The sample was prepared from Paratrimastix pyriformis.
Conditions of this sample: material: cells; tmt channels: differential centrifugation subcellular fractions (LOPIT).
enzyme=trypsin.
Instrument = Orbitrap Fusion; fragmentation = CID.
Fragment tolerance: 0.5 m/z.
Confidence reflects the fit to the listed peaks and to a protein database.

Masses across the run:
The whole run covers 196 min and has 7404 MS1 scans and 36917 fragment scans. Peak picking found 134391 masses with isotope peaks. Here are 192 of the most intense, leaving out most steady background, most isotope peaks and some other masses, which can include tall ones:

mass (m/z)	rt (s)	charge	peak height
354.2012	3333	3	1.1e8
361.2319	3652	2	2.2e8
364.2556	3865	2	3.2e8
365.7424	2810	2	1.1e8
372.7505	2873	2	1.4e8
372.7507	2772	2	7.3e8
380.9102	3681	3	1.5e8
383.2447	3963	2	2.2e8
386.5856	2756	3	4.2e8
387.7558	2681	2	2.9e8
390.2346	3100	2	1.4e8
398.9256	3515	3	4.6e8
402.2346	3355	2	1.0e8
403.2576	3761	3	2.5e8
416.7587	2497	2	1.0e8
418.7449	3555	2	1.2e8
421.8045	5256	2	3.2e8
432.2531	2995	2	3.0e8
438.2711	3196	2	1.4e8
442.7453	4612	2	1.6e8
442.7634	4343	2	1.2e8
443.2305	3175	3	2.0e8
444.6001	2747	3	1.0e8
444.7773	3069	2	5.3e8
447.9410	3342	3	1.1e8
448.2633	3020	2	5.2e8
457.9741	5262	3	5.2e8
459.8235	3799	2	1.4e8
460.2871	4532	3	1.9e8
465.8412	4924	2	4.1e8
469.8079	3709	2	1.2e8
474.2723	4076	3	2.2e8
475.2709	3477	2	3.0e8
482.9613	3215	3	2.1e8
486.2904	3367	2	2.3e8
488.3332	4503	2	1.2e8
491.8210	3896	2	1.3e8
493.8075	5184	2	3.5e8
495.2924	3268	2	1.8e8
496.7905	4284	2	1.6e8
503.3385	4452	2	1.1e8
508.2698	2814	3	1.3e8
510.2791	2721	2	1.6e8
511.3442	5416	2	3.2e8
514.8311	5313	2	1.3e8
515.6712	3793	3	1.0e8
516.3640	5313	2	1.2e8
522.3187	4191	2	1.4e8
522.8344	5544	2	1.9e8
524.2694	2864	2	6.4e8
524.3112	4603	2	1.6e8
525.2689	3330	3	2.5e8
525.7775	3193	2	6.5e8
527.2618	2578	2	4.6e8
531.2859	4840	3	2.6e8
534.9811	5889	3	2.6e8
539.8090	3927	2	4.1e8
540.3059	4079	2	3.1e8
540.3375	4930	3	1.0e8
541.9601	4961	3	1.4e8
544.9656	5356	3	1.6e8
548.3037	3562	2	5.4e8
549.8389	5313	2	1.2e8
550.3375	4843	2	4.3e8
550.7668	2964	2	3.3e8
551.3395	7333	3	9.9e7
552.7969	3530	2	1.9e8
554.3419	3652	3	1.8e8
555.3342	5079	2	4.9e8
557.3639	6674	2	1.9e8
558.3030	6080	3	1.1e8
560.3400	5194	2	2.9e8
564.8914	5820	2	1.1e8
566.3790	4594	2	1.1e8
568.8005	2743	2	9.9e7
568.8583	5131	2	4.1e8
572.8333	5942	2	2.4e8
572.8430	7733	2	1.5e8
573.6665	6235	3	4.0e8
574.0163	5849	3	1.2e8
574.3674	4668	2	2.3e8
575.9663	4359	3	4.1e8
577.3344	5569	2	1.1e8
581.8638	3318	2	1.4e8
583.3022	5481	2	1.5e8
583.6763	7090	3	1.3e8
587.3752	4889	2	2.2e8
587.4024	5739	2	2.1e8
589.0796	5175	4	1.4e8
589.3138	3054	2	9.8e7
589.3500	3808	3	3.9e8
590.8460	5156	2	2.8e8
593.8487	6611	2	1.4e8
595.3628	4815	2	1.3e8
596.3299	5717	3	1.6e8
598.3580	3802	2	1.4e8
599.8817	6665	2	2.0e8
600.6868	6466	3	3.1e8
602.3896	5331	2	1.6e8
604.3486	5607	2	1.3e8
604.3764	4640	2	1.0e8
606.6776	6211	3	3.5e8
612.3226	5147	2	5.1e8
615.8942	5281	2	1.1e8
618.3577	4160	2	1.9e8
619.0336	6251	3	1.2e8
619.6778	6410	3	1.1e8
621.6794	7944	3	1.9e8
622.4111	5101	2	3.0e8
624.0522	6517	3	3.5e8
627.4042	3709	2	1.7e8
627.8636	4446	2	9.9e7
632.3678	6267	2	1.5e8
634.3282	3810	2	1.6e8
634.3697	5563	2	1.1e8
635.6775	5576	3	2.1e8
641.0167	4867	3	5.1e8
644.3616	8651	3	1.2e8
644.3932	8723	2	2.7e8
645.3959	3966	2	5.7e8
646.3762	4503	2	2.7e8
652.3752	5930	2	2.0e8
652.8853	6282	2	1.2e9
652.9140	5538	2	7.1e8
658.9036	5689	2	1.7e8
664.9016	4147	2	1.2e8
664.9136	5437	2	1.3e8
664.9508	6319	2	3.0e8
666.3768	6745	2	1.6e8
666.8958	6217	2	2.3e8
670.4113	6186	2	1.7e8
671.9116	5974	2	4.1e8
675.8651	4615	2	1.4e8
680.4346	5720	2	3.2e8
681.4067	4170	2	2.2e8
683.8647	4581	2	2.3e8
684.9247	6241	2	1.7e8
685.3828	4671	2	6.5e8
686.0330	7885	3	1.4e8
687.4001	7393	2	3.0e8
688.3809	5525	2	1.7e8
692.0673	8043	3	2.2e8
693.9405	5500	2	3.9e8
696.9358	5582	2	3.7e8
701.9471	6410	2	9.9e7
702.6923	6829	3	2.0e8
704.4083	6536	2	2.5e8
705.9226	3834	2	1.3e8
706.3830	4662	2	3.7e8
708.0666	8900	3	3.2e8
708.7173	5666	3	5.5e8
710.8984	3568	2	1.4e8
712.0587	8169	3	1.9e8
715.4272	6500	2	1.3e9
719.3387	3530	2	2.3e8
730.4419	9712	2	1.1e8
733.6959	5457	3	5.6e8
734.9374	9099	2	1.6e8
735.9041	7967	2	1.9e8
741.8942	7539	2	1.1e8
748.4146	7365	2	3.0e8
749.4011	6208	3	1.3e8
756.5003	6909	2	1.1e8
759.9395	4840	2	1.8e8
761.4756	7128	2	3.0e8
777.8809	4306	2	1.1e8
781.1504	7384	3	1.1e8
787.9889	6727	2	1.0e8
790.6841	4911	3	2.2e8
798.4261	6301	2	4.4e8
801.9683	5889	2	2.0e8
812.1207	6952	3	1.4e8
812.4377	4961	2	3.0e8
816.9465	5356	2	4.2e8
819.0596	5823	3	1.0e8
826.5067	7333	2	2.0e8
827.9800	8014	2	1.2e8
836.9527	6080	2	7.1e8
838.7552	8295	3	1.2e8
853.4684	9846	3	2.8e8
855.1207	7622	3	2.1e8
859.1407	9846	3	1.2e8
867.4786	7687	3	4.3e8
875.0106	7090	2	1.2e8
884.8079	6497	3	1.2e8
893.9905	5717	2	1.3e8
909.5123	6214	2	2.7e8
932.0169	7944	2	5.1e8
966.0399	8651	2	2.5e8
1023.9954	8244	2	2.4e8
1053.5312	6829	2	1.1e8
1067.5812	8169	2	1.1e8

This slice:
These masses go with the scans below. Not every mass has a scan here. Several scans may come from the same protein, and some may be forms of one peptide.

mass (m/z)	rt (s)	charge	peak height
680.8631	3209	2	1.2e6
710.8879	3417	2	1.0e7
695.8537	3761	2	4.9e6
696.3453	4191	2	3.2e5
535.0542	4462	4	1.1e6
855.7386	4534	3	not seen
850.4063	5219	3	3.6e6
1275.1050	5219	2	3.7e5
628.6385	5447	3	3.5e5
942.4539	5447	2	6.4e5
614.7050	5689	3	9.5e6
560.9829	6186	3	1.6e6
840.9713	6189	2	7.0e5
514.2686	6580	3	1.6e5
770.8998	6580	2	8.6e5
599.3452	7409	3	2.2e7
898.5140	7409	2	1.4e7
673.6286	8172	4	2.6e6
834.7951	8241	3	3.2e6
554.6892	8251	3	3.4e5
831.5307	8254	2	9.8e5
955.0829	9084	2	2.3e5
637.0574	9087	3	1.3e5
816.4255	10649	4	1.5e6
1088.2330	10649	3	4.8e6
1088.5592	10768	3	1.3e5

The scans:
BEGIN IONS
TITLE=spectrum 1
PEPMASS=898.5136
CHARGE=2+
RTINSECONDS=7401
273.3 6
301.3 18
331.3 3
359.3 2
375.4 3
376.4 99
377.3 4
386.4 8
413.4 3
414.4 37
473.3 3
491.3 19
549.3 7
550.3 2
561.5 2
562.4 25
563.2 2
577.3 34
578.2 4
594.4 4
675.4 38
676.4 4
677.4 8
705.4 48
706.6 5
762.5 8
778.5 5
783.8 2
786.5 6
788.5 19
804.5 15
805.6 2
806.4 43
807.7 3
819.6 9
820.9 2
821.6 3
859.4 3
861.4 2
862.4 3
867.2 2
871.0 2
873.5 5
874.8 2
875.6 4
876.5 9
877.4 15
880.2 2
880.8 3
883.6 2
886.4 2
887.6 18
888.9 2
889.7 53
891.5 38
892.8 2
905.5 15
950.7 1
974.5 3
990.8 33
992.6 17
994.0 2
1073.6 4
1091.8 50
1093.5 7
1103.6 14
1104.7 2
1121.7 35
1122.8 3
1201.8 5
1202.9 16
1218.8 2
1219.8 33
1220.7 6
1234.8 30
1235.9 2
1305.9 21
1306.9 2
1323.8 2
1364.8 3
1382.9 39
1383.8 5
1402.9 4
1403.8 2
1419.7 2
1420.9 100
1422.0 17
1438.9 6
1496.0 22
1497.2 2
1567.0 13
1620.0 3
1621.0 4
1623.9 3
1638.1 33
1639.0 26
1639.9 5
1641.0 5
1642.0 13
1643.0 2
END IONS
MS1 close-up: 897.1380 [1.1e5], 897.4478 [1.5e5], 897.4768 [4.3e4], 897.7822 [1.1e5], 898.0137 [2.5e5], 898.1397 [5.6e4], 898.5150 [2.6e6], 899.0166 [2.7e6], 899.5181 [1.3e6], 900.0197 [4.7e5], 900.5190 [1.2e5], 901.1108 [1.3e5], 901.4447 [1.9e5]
Likeliest peptide: (+229.16)-ALYQTVSELADK(+229.16)
Reliability: 0.99
Also possible: nothing close
Source protein: Uncharacterized protein (PAPYR_4028, A0ABQ8UL78)
Identified fragments: b11 = 1420.9, y1 = 376.4, precursor-H2O++ = 889.7, y8 = 1091.8, b4 = 705.4, b5 = 806.4, y10 = 1382.9, y6 = 891.5, y4 = 675.4, b2 = 414.4, b8 = 1121.7, b3 = 577.3, y7 = 990.8, y9 = 1219.8, b9 = 1234.8, y3 = 562.4, y11 = 1496.0, b10 = 1305.9, b5-H2O = 788.5, y2 = 491.3, b6-H2O = 887.6, b1 = 301.3, b11 13C = 1422.0, b7 = 992.6, y9-NH3 = 1202.9, b6 = 905.5, y5 = 804.5, b8-H2O = 1103.6, a4 = 677.4, a2 = 386.4, a3 = 549.3, y9 13C = 1220.7, a1 = 273.3, y5-H2O = 786.5, y6-H2O = 873.5, a5 = 778.5, y9-H2O = 1201.8, b4 13C = 706.6, y10 13C = 1383.8, y8-H2O = 1073.6, y1 13C = 377.3, y4 13C = 676.4, b3 13C = 578.2, b11-H2O = 1402.9, b7-H2O = 974.5, y2-H2O = 473.3, y10-H2O = 1364.8, b8 13C = 1122.8, y1-NH3 = 359.3, b10 13C = 1306.9, b9 13C = 1235.9, y3 13C = 563.2, y5 13C = 805.6, y11 13C = 1497.2

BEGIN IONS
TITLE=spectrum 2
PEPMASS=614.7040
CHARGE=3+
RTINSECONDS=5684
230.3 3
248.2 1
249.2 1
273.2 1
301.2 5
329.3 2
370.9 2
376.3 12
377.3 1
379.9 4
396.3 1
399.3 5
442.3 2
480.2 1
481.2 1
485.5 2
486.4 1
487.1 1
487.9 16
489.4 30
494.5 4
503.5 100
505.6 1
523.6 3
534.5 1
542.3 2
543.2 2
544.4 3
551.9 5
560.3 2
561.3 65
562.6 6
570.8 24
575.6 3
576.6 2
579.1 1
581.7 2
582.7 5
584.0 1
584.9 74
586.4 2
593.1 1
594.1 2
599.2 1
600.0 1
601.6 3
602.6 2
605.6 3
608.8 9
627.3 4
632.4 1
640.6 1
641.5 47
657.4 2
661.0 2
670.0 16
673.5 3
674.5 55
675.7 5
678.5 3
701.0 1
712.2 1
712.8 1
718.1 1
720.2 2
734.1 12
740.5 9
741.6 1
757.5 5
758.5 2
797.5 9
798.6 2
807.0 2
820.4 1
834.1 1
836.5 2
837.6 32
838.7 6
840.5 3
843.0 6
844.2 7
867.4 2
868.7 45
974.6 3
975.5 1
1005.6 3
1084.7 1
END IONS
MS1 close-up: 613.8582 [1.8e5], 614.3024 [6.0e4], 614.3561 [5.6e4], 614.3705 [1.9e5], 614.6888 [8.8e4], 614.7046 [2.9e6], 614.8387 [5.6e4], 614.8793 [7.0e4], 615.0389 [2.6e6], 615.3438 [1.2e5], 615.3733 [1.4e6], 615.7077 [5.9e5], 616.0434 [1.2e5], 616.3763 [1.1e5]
Likeliest peptide: (+229.16)-VLQAVGAHYLGQK(+229.16)
Reliability: 0.99
Also possible: nothing close
Source protein: proline--tRNA ligase (PAPYR_8004, A0ABQ8UBN1)
Identified fragments: b8++ = 503.5, b9++ = 584.9, y3 = 561.3, y4 = 674.5, b4 or b10++ = 641.5, b7 = 868.7, y5 = 837.6, b11++ = 670.0, y6++ = 487.9, y1 = 376.3, b12++ = 734.1, b5 = 740.5, b6 = 797.5, precursor-H2O+++ = 608.8, y5 13C = 838.7, b6++ = 399.3, y8++ = 551.9, a1 = 301.2, y12++ = 757.5, y9++ = 601.6, b8 = 1005.6, y6 = 974.6, y3-NH3 = 544.4, b2 = 442.3, b6 13C = 798.6, y1 13C = 377.3, y6 13C = 975.5, b5 13C = 741.6

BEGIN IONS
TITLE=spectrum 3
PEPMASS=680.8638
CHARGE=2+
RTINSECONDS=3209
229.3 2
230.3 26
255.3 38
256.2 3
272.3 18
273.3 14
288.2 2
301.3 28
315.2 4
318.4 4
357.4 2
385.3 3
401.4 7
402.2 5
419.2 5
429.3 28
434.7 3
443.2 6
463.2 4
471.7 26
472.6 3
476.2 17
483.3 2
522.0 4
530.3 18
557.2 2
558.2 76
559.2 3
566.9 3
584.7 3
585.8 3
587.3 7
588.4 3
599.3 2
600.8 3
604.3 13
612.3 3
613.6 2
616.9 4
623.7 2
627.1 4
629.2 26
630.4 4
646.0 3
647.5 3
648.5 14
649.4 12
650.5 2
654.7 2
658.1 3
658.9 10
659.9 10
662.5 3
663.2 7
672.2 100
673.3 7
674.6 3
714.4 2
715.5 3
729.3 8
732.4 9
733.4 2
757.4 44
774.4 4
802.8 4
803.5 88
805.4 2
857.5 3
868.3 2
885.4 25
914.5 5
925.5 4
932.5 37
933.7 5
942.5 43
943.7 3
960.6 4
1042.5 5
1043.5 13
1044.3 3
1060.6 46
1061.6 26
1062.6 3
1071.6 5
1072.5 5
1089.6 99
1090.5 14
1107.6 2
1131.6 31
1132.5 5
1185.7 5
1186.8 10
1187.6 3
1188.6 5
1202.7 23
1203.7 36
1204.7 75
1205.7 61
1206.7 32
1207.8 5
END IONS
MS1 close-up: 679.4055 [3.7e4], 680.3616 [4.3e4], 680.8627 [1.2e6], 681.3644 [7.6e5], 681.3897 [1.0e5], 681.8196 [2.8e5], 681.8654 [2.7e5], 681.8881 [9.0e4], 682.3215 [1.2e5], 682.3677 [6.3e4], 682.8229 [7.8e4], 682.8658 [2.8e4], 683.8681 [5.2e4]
Likeliest peptide: (+229.16)-AQEAQQGFPR
Reliability: 0.99
Also possible: nothing close
Source protein: Alpha N-terminal protein methyltransferase 1 (PAPYR_6192, A0ABQ8UMV6)
Identified fragments: precursor-H2O++ = 672.2, b8 = 1089.6, y7 = 803.5, b3 = 558.2, y9 = 1060.6, b5 = 757.4, b7 = 942.5, y8 = 932.5, b1 = 301.3, b2 = 429.3, y9 13C = 1061.6, b4 = 629.2, b6 = 885.4, y2 = 272.3, a3 = 530.3, y4 = 476.2, b8 13C = 1090.5, y5 = 604.3, y9-NH3 = 1043.5, b9 = 1186.8, y6 = 732.4, y5-NH3 = 587.3, y3 = 419.2, y9-H2O = 1042.5, b8-H2O = 1071.6, b7-NH3 = 925.5, b4 13C = 630.4, y6-NH3 = 715.5, b9 13C = 1187.6, a6 = 857.5, b4-NH3 = 612.3, y5-NH3 13C = 588.4, b3 13C = 559.2, y6-H2O = 714.4, y6 13C = 733.4

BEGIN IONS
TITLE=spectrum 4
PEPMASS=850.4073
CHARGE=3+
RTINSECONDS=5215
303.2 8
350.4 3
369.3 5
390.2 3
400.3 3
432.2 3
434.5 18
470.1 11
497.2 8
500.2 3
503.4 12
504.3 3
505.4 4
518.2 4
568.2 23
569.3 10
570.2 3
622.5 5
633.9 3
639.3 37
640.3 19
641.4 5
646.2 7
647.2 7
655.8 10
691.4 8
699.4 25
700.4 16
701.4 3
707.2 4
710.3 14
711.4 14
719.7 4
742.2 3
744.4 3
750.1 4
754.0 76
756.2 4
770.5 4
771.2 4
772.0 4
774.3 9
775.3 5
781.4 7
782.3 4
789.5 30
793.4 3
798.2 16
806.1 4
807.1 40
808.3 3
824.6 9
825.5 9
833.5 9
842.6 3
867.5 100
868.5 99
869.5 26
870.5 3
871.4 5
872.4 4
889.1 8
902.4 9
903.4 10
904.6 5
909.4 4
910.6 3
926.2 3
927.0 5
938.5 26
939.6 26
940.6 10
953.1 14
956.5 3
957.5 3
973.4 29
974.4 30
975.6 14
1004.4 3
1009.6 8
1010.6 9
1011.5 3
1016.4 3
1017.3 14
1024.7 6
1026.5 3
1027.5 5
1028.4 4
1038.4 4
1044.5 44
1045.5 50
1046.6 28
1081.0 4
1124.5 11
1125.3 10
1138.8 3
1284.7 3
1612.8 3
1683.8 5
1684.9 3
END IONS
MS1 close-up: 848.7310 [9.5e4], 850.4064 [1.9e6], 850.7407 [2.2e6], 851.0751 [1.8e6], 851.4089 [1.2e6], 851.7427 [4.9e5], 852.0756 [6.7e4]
Likeliest peptide: (+42.01)-MESQQQQAAPAAEQAAPAPVAEQR
Reliability: 0.99
Also possible: nothing close
Source protein: proline--tRNA ligase (PAPYR_8004, A0ABQ8UBN1)
Identified fragments: y8 = 867.5, b9 = 1044.5, b19++ = 974.4, b8 = 973.4, y9 = 938.5, y6 = 699.4, y8++ = 434.5, y4 = 503.4, y17++ = 824.6, b6 = 774.3, b7 = 902.4, y10 = 1009.6, b5 = 646.2, b6 13C = 775.3, b9-NH3 = 1027.5, b4 = 518.2, y7 = 770.5, y4 13C = 504.3, b9-H2O = 1026.5, y3 = 432.2, b4-H2O = 500.2, b3 = 390.2

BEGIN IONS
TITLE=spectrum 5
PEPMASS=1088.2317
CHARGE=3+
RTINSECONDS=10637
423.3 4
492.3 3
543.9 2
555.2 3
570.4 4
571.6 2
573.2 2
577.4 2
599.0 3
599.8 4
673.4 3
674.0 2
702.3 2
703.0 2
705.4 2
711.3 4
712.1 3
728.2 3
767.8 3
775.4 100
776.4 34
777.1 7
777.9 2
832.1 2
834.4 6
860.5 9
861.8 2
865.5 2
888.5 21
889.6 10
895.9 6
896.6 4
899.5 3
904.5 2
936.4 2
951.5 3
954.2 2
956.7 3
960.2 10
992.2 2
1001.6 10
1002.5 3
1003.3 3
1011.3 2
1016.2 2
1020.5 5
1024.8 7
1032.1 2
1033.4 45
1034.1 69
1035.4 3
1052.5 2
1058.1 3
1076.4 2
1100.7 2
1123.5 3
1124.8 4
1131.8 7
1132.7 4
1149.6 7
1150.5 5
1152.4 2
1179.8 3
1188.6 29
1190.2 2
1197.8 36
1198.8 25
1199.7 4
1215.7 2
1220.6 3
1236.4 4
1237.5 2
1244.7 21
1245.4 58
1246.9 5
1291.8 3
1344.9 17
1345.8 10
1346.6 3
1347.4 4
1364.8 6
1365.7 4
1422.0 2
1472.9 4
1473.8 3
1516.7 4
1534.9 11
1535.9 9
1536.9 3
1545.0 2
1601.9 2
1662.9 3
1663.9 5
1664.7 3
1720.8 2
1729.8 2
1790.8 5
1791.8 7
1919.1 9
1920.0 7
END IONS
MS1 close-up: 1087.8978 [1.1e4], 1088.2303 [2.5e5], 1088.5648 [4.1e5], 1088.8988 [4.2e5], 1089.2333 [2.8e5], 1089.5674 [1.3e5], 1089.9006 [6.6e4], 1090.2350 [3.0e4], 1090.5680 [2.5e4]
Likeliest peptide: (+229.16)-FAEQEWESQGIQGAQFPVLIPADFLGR
Reliability: 0.99
Also possible: nothing close
Source protein: proline--tRNA ligase (PAPYR_8004, A0ABQ8UBN1)
Identified fragments: y7 = 775.4, b16++ = 1033.4, y11 = 1197.8, y7 13C = 776.4, b19++ = 1188.6, y11 13C = 1198.8, y8 = 888.5, b20++ = 1244.7, y12 = 1344.9, b11 = 1534.9, y8 13C = 889.6, b15++ = 960.2, y9 = 1001.6, y12 13C = 1345.8, b13++ = 860.5, b15 = 1919.1, b11 13C = 1535.9, b7 = 1149.6, b15 13C = 1920.0, b14 13C = 1791.8, b9 = 1364.8, b14 = 1790.8, b7 13C = 1150.5, b6 = 1020.5, b9 13C = 1365.7, y13 = 1472.9, y13 13C = 1473.8, b12 = 1662.9, y4 = 492.3, b3 = 577.4, b4 = 705.4, y10 = 1100.7

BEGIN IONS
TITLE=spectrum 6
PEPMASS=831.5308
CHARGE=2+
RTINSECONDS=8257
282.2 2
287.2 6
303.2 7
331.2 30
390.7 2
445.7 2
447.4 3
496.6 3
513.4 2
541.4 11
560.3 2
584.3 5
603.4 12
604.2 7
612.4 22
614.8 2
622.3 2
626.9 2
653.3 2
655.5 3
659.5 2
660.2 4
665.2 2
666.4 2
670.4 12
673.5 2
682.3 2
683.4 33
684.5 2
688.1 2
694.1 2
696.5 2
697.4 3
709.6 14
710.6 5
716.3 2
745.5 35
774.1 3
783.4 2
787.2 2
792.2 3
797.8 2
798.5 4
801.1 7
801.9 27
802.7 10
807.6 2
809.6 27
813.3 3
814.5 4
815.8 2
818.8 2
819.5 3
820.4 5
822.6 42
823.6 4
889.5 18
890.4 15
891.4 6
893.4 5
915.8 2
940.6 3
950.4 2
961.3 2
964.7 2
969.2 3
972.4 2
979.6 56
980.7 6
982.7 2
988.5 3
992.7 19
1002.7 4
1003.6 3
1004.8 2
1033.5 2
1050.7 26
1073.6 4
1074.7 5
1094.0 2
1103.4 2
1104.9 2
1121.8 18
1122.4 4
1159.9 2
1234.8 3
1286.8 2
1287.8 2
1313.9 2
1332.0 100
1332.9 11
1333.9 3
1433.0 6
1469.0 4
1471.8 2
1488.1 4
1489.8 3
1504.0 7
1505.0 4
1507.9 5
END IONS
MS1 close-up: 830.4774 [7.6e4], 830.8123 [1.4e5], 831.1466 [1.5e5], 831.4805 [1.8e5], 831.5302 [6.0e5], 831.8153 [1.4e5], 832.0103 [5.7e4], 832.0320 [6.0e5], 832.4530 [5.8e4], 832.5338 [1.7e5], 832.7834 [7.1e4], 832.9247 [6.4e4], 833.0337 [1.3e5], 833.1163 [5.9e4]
Likeliest peptide: (+229.16)-TPIAAPLVPTALLR
Reliability: 0.99
Also possible: nothing close
Source protein: Uncharacterized protein (PAPYR_4028, A0ABQ8UL78)
Identified fragments: y13 = 1332.0, y9 = 979.6, precursor-H2O++ = 822.6, b5 = 683.4, b1 = 331.2, y10 = 1050.7, b4 = 612.4, b8 = 992.7, y11 = 1121.8, y6 = 670.4, b3 = 541.4, y13 13C = 1332.9, a1 = 303.2, y9 13C = 980.7, y12 = 1234.8, a5 = 655.5, a3 = 513.4, b5 13C = 684.5

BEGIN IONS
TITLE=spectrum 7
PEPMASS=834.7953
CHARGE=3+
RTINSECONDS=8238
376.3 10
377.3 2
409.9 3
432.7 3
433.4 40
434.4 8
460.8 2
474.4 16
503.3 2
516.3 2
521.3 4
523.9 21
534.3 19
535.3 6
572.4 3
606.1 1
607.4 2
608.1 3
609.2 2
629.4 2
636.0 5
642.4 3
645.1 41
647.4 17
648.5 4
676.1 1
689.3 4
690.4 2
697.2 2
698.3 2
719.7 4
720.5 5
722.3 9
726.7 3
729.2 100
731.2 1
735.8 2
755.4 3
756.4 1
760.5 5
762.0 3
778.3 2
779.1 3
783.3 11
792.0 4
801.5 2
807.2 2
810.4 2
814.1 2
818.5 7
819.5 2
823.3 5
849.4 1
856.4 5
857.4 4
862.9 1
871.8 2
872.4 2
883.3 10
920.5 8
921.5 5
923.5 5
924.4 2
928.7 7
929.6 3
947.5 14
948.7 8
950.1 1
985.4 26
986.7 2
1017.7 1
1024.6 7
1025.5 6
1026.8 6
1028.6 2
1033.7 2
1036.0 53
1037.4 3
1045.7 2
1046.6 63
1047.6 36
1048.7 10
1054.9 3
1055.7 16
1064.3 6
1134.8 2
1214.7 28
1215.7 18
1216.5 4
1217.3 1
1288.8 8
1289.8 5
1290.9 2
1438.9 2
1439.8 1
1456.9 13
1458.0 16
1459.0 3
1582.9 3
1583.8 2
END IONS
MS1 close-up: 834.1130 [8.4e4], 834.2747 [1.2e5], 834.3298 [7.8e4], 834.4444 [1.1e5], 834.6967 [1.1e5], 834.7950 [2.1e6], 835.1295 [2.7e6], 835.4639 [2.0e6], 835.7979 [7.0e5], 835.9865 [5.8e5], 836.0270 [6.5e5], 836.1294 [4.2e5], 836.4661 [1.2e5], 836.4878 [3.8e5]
Likeliest peptide: (+229.16)-GFSPAEEVPAPGTLC(+57.02)IITGK(+229.16)
Reliability: 0.99
Also possible: nothing close
Source protein: proline--tRNA ligase (PAPYR_8004, A0ABQ8UBN1)
Identified fragments: y12++ = 729.2, b8 = 1046.6, b18++ = 1036.0, y10++ = 645.1, y2 = 433.4, b8 13C = 1047.6, b10 = 1214.7, b17++ = 985.4, b8++ = 523.9, y3 = 534.3, b10 13C = 1215.7, y4 = 647.4, b7++ = 474.4, b7 = 947.5, y12 = 1456.9, y1 = 376.3, b7 13C = 948.7, y6 = 920.5, y10 = 1288.8, b6 = 818.5, b16++ = 928.7, y3 13C = 535.3, b19++ = 1064.3, y10 13C = 1289.8, y6 13C = 921.5, y5 = 760.5, y4 13C = 648.5, b3 = 521.3, b5 = 689.3, b14++ = 792.0, b14 = 1582.9, y1 13C = 377.3, y7 = 1033.7, b14 13C = 1583.8, b6 13C = 819.5, b5 13C = 690.4

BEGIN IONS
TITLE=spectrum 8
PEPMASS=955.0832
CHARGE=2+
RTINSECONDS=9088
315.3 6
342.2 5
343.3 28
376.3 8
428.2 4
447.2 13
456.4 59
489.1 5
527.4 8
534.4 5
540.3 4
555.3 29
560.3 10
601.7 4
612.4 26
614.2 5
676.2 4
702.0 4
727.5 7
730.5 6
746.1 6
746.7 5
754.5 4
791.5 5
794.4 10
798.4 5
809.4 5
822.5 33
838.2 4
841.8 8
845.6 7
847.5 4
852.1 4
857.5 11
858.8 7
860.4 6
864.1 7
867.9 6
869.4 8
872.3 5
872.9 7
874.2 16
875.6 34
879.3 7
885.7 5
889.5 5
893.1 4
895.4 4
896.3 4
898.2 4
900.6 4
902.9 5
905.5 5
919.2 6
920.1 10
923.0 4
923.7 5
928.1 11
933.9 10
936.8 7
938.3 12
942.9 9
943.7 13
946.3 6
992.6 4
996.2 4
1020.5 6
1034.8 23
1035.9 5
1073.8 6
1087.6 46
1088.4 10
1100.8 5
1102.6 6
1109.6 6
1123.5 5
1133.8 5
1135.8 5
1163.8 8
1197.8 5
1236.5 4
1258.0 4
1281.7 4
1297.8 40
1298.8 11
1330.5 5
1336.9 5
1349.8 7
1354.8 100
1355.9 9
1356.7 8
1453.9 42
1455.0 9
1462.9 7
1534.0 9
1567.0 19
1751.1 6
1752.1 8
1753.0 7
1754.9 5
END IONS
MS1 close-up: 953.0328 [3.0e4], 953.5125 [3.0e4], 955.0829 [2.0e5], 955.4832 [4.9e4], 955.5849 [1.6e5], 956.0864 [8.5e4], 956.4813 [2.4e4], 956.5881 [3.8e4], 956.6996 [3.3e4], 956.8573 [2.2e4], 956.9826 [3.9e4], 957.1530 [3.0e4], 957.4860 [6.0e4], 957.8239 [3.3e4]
Likeliest peptide: (+229.16)-LLVGPIPDEWIAK(+229.16)
Reliability: 0.99
Also possible: nothing close
Source protein: Uncharacterized protein (PAPYR_4028, A0ABQ8UL78)
Identified fragments: y10 = 1354.8, b2 = 456.4, y7 = 1087.6, y11 = 1453.9, y9 = 1297.8, y5 = 875.6, b6 = 822.5, b3 = 555.3, b1 = 343.3, b4 = 612.4, b8 = 1034.8, y12 = 1567.0, y2 = 447.2, y5-H2O = 857.5, y9 13C = 1298.8, y7 13C = 1088.4, y3 = 560.3, y10 13C = 1355.9, y11 13C = 1455.0, b12 = 1534.0, a3 = 527.4, b9 = 1163.8, y1 = 376.3, b11 = 1462.9, y11++ = 727.5, b10 = 1349.8, a1 = 315.3, b8 13C = 1035.9, y10-H2O = 1336.9

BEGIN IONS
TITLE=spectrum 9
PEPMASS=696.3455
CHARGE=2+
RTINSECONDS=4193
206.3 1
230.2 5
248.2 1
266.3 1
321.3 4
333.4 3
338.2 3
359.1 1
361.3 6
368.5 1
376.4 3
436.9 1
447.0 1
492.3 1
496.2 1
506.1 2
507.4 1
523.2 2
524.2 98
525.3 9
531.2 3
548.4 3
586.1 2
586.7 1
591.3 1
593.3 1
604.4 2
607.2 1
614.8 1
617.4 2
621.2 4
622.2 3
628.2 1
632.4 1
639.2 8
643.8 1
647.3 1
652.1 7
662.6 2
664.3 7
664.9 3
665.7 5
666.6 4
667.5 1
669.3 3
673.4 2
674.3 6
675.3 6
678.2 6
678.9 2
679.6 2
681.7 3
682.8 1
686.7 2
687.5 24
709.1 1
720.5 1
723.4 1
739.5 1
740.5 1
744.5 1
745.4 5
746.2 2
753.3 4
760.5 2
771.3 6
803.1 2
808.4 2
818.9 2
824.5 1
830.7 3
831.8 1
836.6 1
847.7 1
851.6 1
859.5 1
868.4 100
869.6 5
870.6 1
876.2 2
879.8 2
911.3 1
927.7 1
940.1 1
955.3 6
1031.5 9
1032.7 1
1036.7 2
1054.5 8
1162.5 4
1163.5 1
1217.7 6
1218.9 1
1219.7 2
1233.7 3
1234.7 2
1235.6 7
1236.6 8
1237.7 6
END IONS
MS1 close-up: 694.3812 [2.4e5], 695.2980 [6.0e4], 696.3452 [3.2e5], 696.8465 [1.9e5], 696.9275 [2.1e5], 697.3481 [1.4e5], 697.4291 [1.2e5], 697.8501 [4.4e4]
Likeliest peptide: (+229.16)-MYQTN(+0.98)SVYR
Reliability: 0.80
Also possible: nothing close
Source protein: proline--tRNA ligase (PAPYR_8004, A0ABQ8UBN1), if the peptide is right
Identified fragments: y7 = 868.4, y4 or b2 = 524.2, precursor-H2O++ = 687.5, y8 = 1031.5, b7 = 1054.5, y5 = 639.2, b3 = 652.1, b6 = 955.3, b1 = 361.3, b8 = 1217.7, y5-H2O = 621.2, b4 = 753.3, y2 = 338.2

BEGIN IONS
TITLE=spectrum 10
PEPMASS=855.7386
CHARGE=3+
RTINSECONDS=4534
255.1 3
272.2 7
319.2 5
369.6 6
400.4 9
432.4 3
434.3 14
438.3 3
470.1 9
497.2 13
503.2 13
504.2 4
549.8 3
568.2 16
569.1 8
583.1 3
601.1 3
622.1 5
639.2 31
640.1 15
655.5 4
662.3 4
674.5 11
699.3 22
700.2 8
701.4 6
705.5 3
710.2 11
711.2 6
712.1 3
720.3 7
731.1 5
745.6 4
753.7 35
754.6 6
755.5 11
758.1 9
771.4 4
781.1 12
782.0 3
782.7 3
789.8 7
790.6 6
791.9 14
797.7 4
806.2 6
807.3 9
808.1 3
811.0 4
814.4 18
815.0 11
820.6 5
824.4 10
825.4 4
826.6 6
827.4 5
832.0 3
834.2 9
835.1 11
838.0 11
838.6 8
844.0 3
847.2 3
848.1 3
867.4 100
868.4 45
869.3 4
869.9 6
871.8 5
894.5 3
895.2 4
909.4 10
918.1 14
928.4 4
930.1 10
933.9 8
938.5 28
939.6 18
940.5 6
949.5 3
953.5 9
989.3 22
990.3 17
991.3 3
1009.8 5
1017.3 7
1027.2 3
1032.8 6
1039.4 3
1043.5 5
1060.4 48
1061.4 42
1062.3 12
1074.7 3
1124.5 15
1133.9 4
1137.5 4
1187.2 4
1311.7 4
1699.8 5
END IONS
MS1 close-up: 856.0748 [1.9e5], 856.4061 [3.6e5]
Against scan 4, this peptide measures about 15.99 Da heavier. The peaks in common include scan 4's y4, y6, y8, y8++, y9 and y17++. Moved by the same mass: that scan's b5 to 662.3, b7 to 918.1, b8 to 989.3, b9 to 1060.4.
Likeliest peptide: (+42.01)-M(+15.99)ESQQQQAAPAAEQAAPAPVAEQR
Reliability: 0.99
Also possible: nothing close
Source protein: proline--tRNA ligase (PAPYR_8004, A0ABQ8UBN1)
Identified fragments: y8 = 867.4, b9 = 1060.4, y8 13C = 868.4, y15++ = 753.7, y9 = 938.5, y6 = 699.3, b8 = 989.3, b15++ = 814.4, y9 13C = 939.6, b8 13C = 990.3, y22++ = 1124.5, y8++ = 434.3, b7 = 918.1, y4 = 503.2, y17++ = 824.4, y9++ = 470.1, b18++ = 933.9, y6 13C = 700.2, b2 = 319.2, y4 13C = 504.2, y11 = 1137.5, b5 = 662.3

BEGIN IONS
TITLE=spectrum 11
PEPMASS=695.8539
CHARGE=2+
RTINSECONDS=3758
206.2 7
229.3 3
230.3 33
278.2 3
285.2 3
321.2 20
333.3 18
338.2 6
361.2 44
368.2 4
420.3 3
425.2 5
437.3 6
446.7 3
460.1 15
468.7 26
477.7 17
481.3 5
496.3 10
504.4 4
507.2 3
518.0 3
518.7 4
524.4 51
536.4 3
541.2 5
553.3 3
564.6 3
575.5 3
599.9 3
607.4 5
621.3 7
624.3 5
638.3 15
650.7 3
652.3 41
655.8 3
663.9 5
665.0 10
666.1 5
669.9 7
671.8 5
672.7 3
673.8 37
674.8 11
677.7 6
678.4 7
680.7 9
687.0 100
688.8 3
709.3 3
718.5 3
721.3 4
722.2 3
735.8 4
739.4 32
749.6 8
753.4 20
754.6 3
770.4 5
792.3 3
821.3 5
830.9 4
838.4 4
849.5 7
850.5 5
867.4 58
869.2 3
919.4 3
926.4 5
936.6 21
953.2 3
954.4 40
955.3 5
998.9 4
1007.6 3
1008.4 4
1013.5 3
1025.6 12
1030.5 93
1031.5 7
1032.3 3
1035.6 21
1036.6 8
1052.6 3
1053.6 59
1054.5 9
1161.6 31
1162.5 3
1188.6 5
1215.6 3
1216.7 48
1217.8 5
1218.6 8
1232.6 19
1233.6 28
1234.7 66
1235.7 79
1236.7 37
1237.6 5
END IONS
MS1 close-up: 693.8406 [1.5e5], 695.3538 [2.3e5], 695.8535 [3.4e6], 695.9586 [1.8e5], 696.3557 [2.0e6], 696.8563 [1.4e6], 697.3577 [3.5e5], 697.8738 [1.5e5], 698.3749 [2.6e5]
Likeliest peptide: (+229.16)-MYQTNSVYR
Reliability: 0.99
Also possible: nothing close
Source protein: proline--tRNA ligase (PAPYR_8004, A0ABQ8UBN1)
Identified fragments: precursor-H2O++ = 687.0, y8 = 1030.5, b7 = 1053.6, y7 = 867.4, y4 or b2 = 524.4, b8 = 1216.7, b1 = 361.2, b3 = 652.3, b6 = 954.4, y6 = 739.4, b7-H2O = 1035.6, y2-NH3 = 321.2, b4 = 753.4, a1 = 333.3, y5 = 638.3, a7 = 1025.6, a2 = 496.3, b7 13C = 1054.5, b7-H2O 13C = 1036.6, y5-NH3 = 621.3, y8 13C = 1031.5, y3 = 437.3, y2 = 338.2, b8 13C = 1217.8, a3 = 624.3, a8 = 1188.6, b6 13C = 955.3, y3-NH3 = 420.3, b4 13C = 754.6, y8-NH3 = 1013.5

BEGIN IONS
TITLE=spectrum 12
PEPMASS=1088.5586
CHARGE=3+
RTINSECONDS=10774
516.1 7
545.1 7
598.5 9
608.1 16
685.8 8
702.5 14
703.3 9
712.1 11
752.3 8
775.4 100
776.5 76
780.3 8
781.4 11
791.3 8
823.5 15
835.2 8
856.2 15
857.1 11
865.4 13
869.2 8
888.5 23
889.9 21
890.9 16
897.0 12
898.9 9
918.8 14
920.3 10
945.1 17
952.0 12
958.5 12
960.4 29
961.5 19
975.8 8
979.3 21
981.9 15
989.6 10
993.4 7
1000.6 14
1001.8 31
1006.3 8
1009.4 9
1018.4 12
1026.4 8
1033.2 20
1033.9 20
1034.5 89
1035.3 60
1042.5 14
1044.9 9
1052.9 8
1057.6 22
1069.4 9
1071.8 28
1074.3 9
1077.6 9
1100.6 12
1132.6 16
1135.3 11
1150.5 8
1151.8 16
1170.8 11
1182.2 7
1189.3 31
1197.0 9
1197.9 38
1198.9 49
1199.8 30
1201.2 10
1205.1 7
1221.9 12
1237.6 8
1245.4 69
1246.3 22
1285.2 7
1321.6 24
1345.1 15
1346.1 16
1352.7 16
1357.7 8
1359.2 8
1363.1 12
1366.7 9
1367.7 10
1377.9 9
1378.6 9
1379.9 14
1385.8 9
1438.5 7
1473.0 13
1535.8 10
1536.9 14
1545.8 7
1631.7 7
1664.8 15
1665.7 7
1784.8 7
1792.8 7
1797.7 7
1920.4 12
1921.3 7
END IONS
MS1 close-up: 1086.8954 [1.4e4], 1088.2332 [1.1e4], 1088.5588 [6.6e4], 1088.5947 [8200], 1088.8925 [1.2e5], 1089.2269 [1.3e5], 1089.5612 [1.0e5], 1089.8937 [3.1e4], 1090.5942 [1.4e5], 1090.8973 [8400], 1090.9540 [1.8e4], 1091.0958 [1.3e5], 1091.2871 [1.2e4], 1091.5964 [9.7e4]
Relative to scan 5, this peptide measures about 0.98 Da heavier. Shared peaks include scan 5's b15++, y7, y8, y9, y10, y11 and y13.
Likeliest peptide: (+229.16)-FAEQ(+0.98)EWESQGIQGAQFPVLIPADFLGR
Reliability: 0.80
Also possible: nothing close
Source protein: proline--tRNA ligase (PAPYR_8004, A0ABQ8UBN1), if the peptide is right
Identified fragments: y7 = 775.4, b20++ = 1245.4, y11 = 1197.9, y9 = 1001.8, b15++ = 960.4, y8 = 888.5, y20++ = 1057.6, y13 = 1473.0, y16++ = 865.4, y10 = 1100.6, b11 = 1535.8, b23-H2O++ = 1377.9, b8 = 1237.6, b7 = 1150.5

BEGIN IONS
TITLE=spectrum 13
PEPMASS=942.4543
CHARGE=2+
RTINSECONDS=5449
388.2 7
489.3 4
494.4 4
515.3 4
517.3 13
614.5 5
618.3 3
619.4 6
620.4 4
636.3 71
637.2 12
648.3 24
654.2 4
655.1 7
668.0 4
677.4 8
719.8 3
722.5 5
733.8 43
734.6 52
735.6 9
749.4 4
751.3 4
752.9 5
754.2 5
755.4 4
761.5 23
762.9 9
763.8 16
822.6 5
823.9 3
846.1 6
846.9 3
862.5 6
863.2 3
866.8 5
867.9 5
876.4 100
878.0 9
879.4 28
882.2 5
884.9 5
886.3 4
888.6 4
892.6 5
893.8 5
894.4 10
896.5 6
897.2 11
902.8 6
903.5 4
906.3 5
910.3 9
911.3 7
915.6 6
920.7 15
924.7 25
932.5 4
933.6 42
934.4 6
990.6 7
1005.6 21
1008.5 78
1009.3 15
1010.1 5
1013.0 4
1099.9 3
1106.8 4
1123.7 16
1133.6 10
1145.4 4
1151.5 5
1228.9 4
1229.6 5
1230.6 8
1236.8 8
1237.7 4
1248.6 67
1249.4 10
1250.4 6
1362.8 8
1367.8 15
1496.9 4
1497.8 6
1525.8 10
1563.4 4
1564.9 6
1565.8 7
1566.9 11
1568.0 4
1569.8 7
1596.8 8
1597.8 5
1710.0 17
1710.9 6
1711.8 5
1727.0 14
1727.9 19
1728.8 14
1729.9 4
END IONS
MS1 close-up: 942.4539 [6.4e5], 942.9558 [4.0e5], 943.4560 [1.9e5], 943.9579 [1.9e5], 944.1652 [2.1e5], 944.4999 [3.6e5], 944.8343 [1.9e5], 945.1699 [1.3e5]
Likeliest peptide: (+229.16)-GTEMLDEQDNYAIR
Reliability: 0.99
Also possible: nothing close
Source protein: Alpha N-terminal protein methyltransferase 1 (PAPYR_6192, A0ABQ8UMV6)
Identified fragments: b6 = 876.4, y8 = 1008.5, y5 = 636.3, b9 = 1248.6, precursor-H2O++ = 933.6, y7 = 879.4, b4 = 648.3, b5 = 761.5, b7 = 1005.6, b13 = 1710.0, y9 = 1123.7, y11 = 1367.8, b3 = 517.3, y5 13C = 637.2, b8 = 1133.6, b11 = 1525.8, b12 = 1596.8, b9-H2O = 1230.6, b10 = 1362.8, y10 = 1236.8, y8-H2O = 990.6, b2 = 388.2, y7-NH3 = 862.5, b13 13C = 1710.9, a3 = 489.3, y10 13C = 1237.7, y6 = 751.3, y5-H2O = 618.3

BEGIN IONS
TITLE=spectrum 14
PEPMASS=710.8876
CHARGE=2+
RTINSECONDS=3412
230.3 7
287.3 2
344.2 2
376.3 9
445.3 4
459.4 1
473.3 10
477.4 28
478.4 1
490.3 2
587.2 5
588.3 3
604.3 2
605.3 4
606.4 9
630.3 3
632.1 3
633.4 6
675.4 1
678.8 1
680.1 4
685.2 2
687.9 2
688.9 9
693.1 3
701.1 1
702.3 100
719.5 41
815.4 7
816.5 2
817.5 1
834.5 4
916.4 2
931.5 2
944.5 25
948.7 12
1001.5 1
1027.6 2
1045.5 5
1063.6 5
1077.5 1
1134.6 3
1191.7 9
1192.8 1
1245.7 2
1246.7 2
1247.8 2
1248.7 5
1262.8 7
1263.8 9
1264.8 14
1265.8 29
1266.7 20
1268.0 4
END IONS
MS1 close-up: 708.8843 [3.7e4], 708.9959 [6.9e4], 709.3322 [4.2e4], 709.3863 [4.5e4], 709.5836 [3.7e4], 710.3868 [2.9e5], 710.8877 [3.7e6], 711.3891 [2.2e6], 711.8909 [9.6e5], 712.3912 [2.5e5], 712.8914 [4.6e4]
Likeliest peptide: (+229.16)-GGENDLETK(+229.16)
Reliability: 0.99
Also possible: nothing close
Source protein: proline--tRNA ligase (PAPYR_8004, A0ABQ8UBN1)
Identified fragments: y4 = 719.5, y2 = 477.4, b7 = 944.5, y6 = 948.7, b3 = 473.3, y3 = 606.4, y1 = 376.3, b6 = 815.4, b8 = 1045.5, b4 = 587.2, y5 = 834.5, a3 = 445.3, y8 = 1134.6, a7 = 916.4, b1 = 287.3, y6-NH3 = 931.5, b2 = 344.2, y2 13C = 478.4

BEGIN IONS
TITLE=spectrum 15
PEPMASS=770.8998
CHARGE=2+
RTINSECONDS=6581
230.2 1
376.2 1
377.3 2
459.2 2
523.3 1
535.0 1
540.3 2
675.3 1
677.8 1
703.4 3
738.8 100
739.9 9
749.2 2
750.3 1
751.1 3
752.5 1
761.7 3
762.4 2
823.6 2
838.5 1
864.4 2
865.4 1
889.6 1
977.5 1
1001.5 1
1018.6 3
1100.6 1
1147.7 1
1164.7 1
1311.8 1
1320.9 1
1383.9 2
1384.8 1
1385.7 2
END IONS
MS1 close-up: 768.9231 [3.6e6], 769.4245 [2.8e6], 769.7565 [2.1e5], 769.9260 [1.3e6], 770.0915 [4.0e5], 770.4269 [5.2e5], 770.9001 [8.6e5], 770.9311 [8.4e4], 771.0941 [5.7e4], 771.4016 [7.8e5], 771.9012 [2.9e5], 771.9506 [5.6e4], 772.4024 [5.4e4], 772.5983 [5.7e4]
Likeliest peptide: (+229.16)-FYYWEM(+15.99)K(+229.16)
Reliability: 0.90
Also possible: nothing close
Source protein: proline--tRNA ligase (PAPYR_8004, A0ABQ8UBN1)
Identified fragments: b5 = 1018.6, b3 = 703.4, b2 = 540.3, b1 = 377.3

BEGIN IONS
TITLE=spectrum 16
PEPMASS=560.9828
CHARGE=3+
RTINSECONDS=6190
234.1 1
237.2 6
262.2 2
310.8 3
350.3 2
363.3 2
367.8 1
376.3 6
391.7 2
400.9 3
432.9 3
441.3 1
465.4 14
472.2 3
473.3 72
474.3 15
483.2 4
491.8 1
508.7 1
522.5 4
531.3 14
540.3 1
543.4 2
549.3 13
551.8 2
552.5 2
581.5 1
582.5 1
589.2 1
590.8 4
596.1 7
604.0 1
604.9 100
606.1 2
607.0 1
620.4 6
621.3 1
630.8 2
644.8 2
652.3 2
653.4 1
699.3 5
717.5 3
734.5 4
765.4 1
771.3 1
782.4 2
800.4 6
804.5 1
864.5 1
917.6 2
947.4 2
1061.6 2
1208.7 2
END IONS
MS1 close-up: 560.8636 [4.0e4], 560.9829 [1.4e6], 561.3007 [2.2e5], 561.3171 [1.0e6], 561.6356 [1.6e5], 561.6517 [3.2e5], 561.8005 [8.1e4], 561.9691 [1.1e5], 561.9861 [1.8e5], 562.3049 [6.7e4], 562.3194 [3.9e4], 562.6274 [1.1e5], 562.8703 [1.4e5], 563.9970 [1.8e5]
Likeliest peptide: (+229.16)-AATPETFNFPK(+229.16)
Reliability: 0.99
Also possible: nothing close
Source protein: proline--tRNA ligase (PAPYR_8004, A0ABQ8UBN1)
Identified fragments: y8++ or b9++ = 604.9, y2 or b3 = 473.3, b8++ = 531.3, b7-H2O++ = 465.4, y3 = 620.4, b6 = 800.4, y1 = 376.3, b5 = 699.3, b8-H2O++ = 522.5, y4 = 734.5, b6++ = 400.9, y3++ = 310.8, b8 = 1061.6, b7 = 947.4, y3 13C = 621.3

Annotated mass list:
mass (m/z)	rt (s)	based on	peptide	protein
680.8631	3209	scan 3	(+229.16)-AQEAQQGFPR	Alpha N-terminal protein methyltransferase 1 (A0ABQ8UMV6)
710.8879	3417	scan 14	(+229.16)-GGENDLETK(+229.16)	proline--tRNA ligase (A0ABQ8UBN1)
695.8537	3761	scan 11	(+229.16)-MYQTNSVYR	proline--tRNA ligase (A0ABQ8UBN1)
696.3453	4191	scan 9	(+229.16)-MYQTN(+0.98)SVYR (uncertain)	proline--tRNA ligase (A0ABQ8UBN1), if the peptide is right
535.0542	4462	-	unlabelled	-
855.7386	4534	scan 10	(+42.01)-M(+15.99)ESQQQQAAPAAEQAAPAPVAEQR	proline--tRNA ligase (A0ABQ8UBN1)
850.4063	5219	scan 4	(+42.01)-MESQQQQAAPAAEQAAPAPVAEQR	proline--tRNA ligase (A0ABQ8UBN1)
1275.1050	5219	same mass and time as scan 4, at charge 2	(+42.01)-MESQQQQAAPAAEQAAPAPVAEQR	proline--tRNA ligase (A0ABQ8UBN1)
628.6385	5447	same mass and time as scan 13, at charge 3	(+229.16)-GTEMLDEQDNYAIR	Alpha N-terminal protein methyltransferase 1 (A0ABQ8UMV6)
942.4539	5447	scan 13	(+229.16)-GTEMLDEQDNYAIR	Alpha N-terminal protein methyltransferase 1 (A0ABQ8UMV6)
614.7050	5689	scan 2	(+229.16)-VLQAVGAHYLGQK(+229.16)	proline--tRNA ligase (A0ABQ8UBN1)
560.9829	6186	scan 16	(+229.16)-AATPETFNFPK(+229.16)	proline--tRNA ligase (A0ABQ8UBN1)
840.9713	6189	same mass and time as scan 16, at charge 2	(+229.16)-AATPETFNFPK(+229.16)	proline--tRNA ligase (A0ABQ8UBN1)
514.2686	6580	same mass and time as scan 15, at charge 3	(+229.16)-FYYWEM(+15.99)K(+229.16)	proline--tRNA ligase (A0ABQ8UBN1)
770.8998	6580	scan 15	(+229.16)-FYYWEM(+15.99)K(+229.16)	proline--tRNA ligase (A0ABQ8UBN1)
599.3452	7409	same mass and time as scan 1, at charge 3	(+229.16)-ALYQTVSELADK(+229.16)	Uncharacterized protein (A0ABQ8UL78)
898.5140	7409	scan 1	(+229.16)-ALYQTVSELADK(+229.16)	Uncharacterized protein (A0ABQ8UL78)
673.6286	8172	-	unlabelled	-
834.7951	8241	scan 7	(+229.16)-GFSPAEEVPAPGTLC(+57.02)IITGK(+229.16)	proline--tRNA ligase (A0ABQ8UBN1)
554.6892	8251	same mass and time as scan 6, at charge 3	(+229.16)-TPIAAPLVPTALLR	Uncharacterized protein (A0ABQ8UL78)
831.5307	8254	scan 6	(+229.16)-TPIAAPLVPTALLR	Uncharacterized protein (A0ABQ8UL78)
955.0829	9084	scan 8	(+229.16)-LLVGPIPDEWIAK(+229.16)	Uncharacterized protein (A0ABQ8UL78)
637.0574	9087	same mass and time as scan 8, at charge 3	(+229.16)-LLVGPIPDEWIAK(+229.16)	Uncharacterized protein (A0ABQ8UL78)
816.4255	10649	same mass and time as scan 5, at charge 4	(+229.16)-FAEQEWESQGIQGAQFPVLIPADFLGR	proline--tRNA ligase (A0ABQ8UBN1)
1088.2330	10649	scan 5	(+229.16)-FAEQEWESQGIQGAQFPVLIPADFLGR	proline--tRNA ligase (A0ABQ8UBN1)
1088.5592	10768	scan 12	(+229.16)-FAEQ(+0.98)EWESQGIQGAQFPVLIPADFLGR (uncertain)	proline--tRNA ligase (A0ABQ8UBN1), if the peptide is right

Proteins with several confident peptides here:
- Scans 1, 6 and 8: 3 peptides of Uncharacterized protein (PAPYR_4028, A0ABQ8UL78). These scans cover residues 6-17, 190-202 and 218-231 of its 306 residues.
- Scans 2, 4, 5, 7, 10, 11, 14, 15 and 16: 8 peptides of proline--tRNA ligase (PAPYR_8004, A0ABQ8UBN1). These scans cover residues 1-24, 82-92, 137-163, 181-189, 218-226, 308-320, 422-428 and 539-558 of its 570 residues. Scans 9 and 12 may belong here too.
- Scans 3 and 13: 2 peptides of Alpha N-terminal protein methyltransferase 1 (PAPYR_6192, A0ABQ8UMV6). These scans cover residues 173-186 and 204-213 of its 247 residues.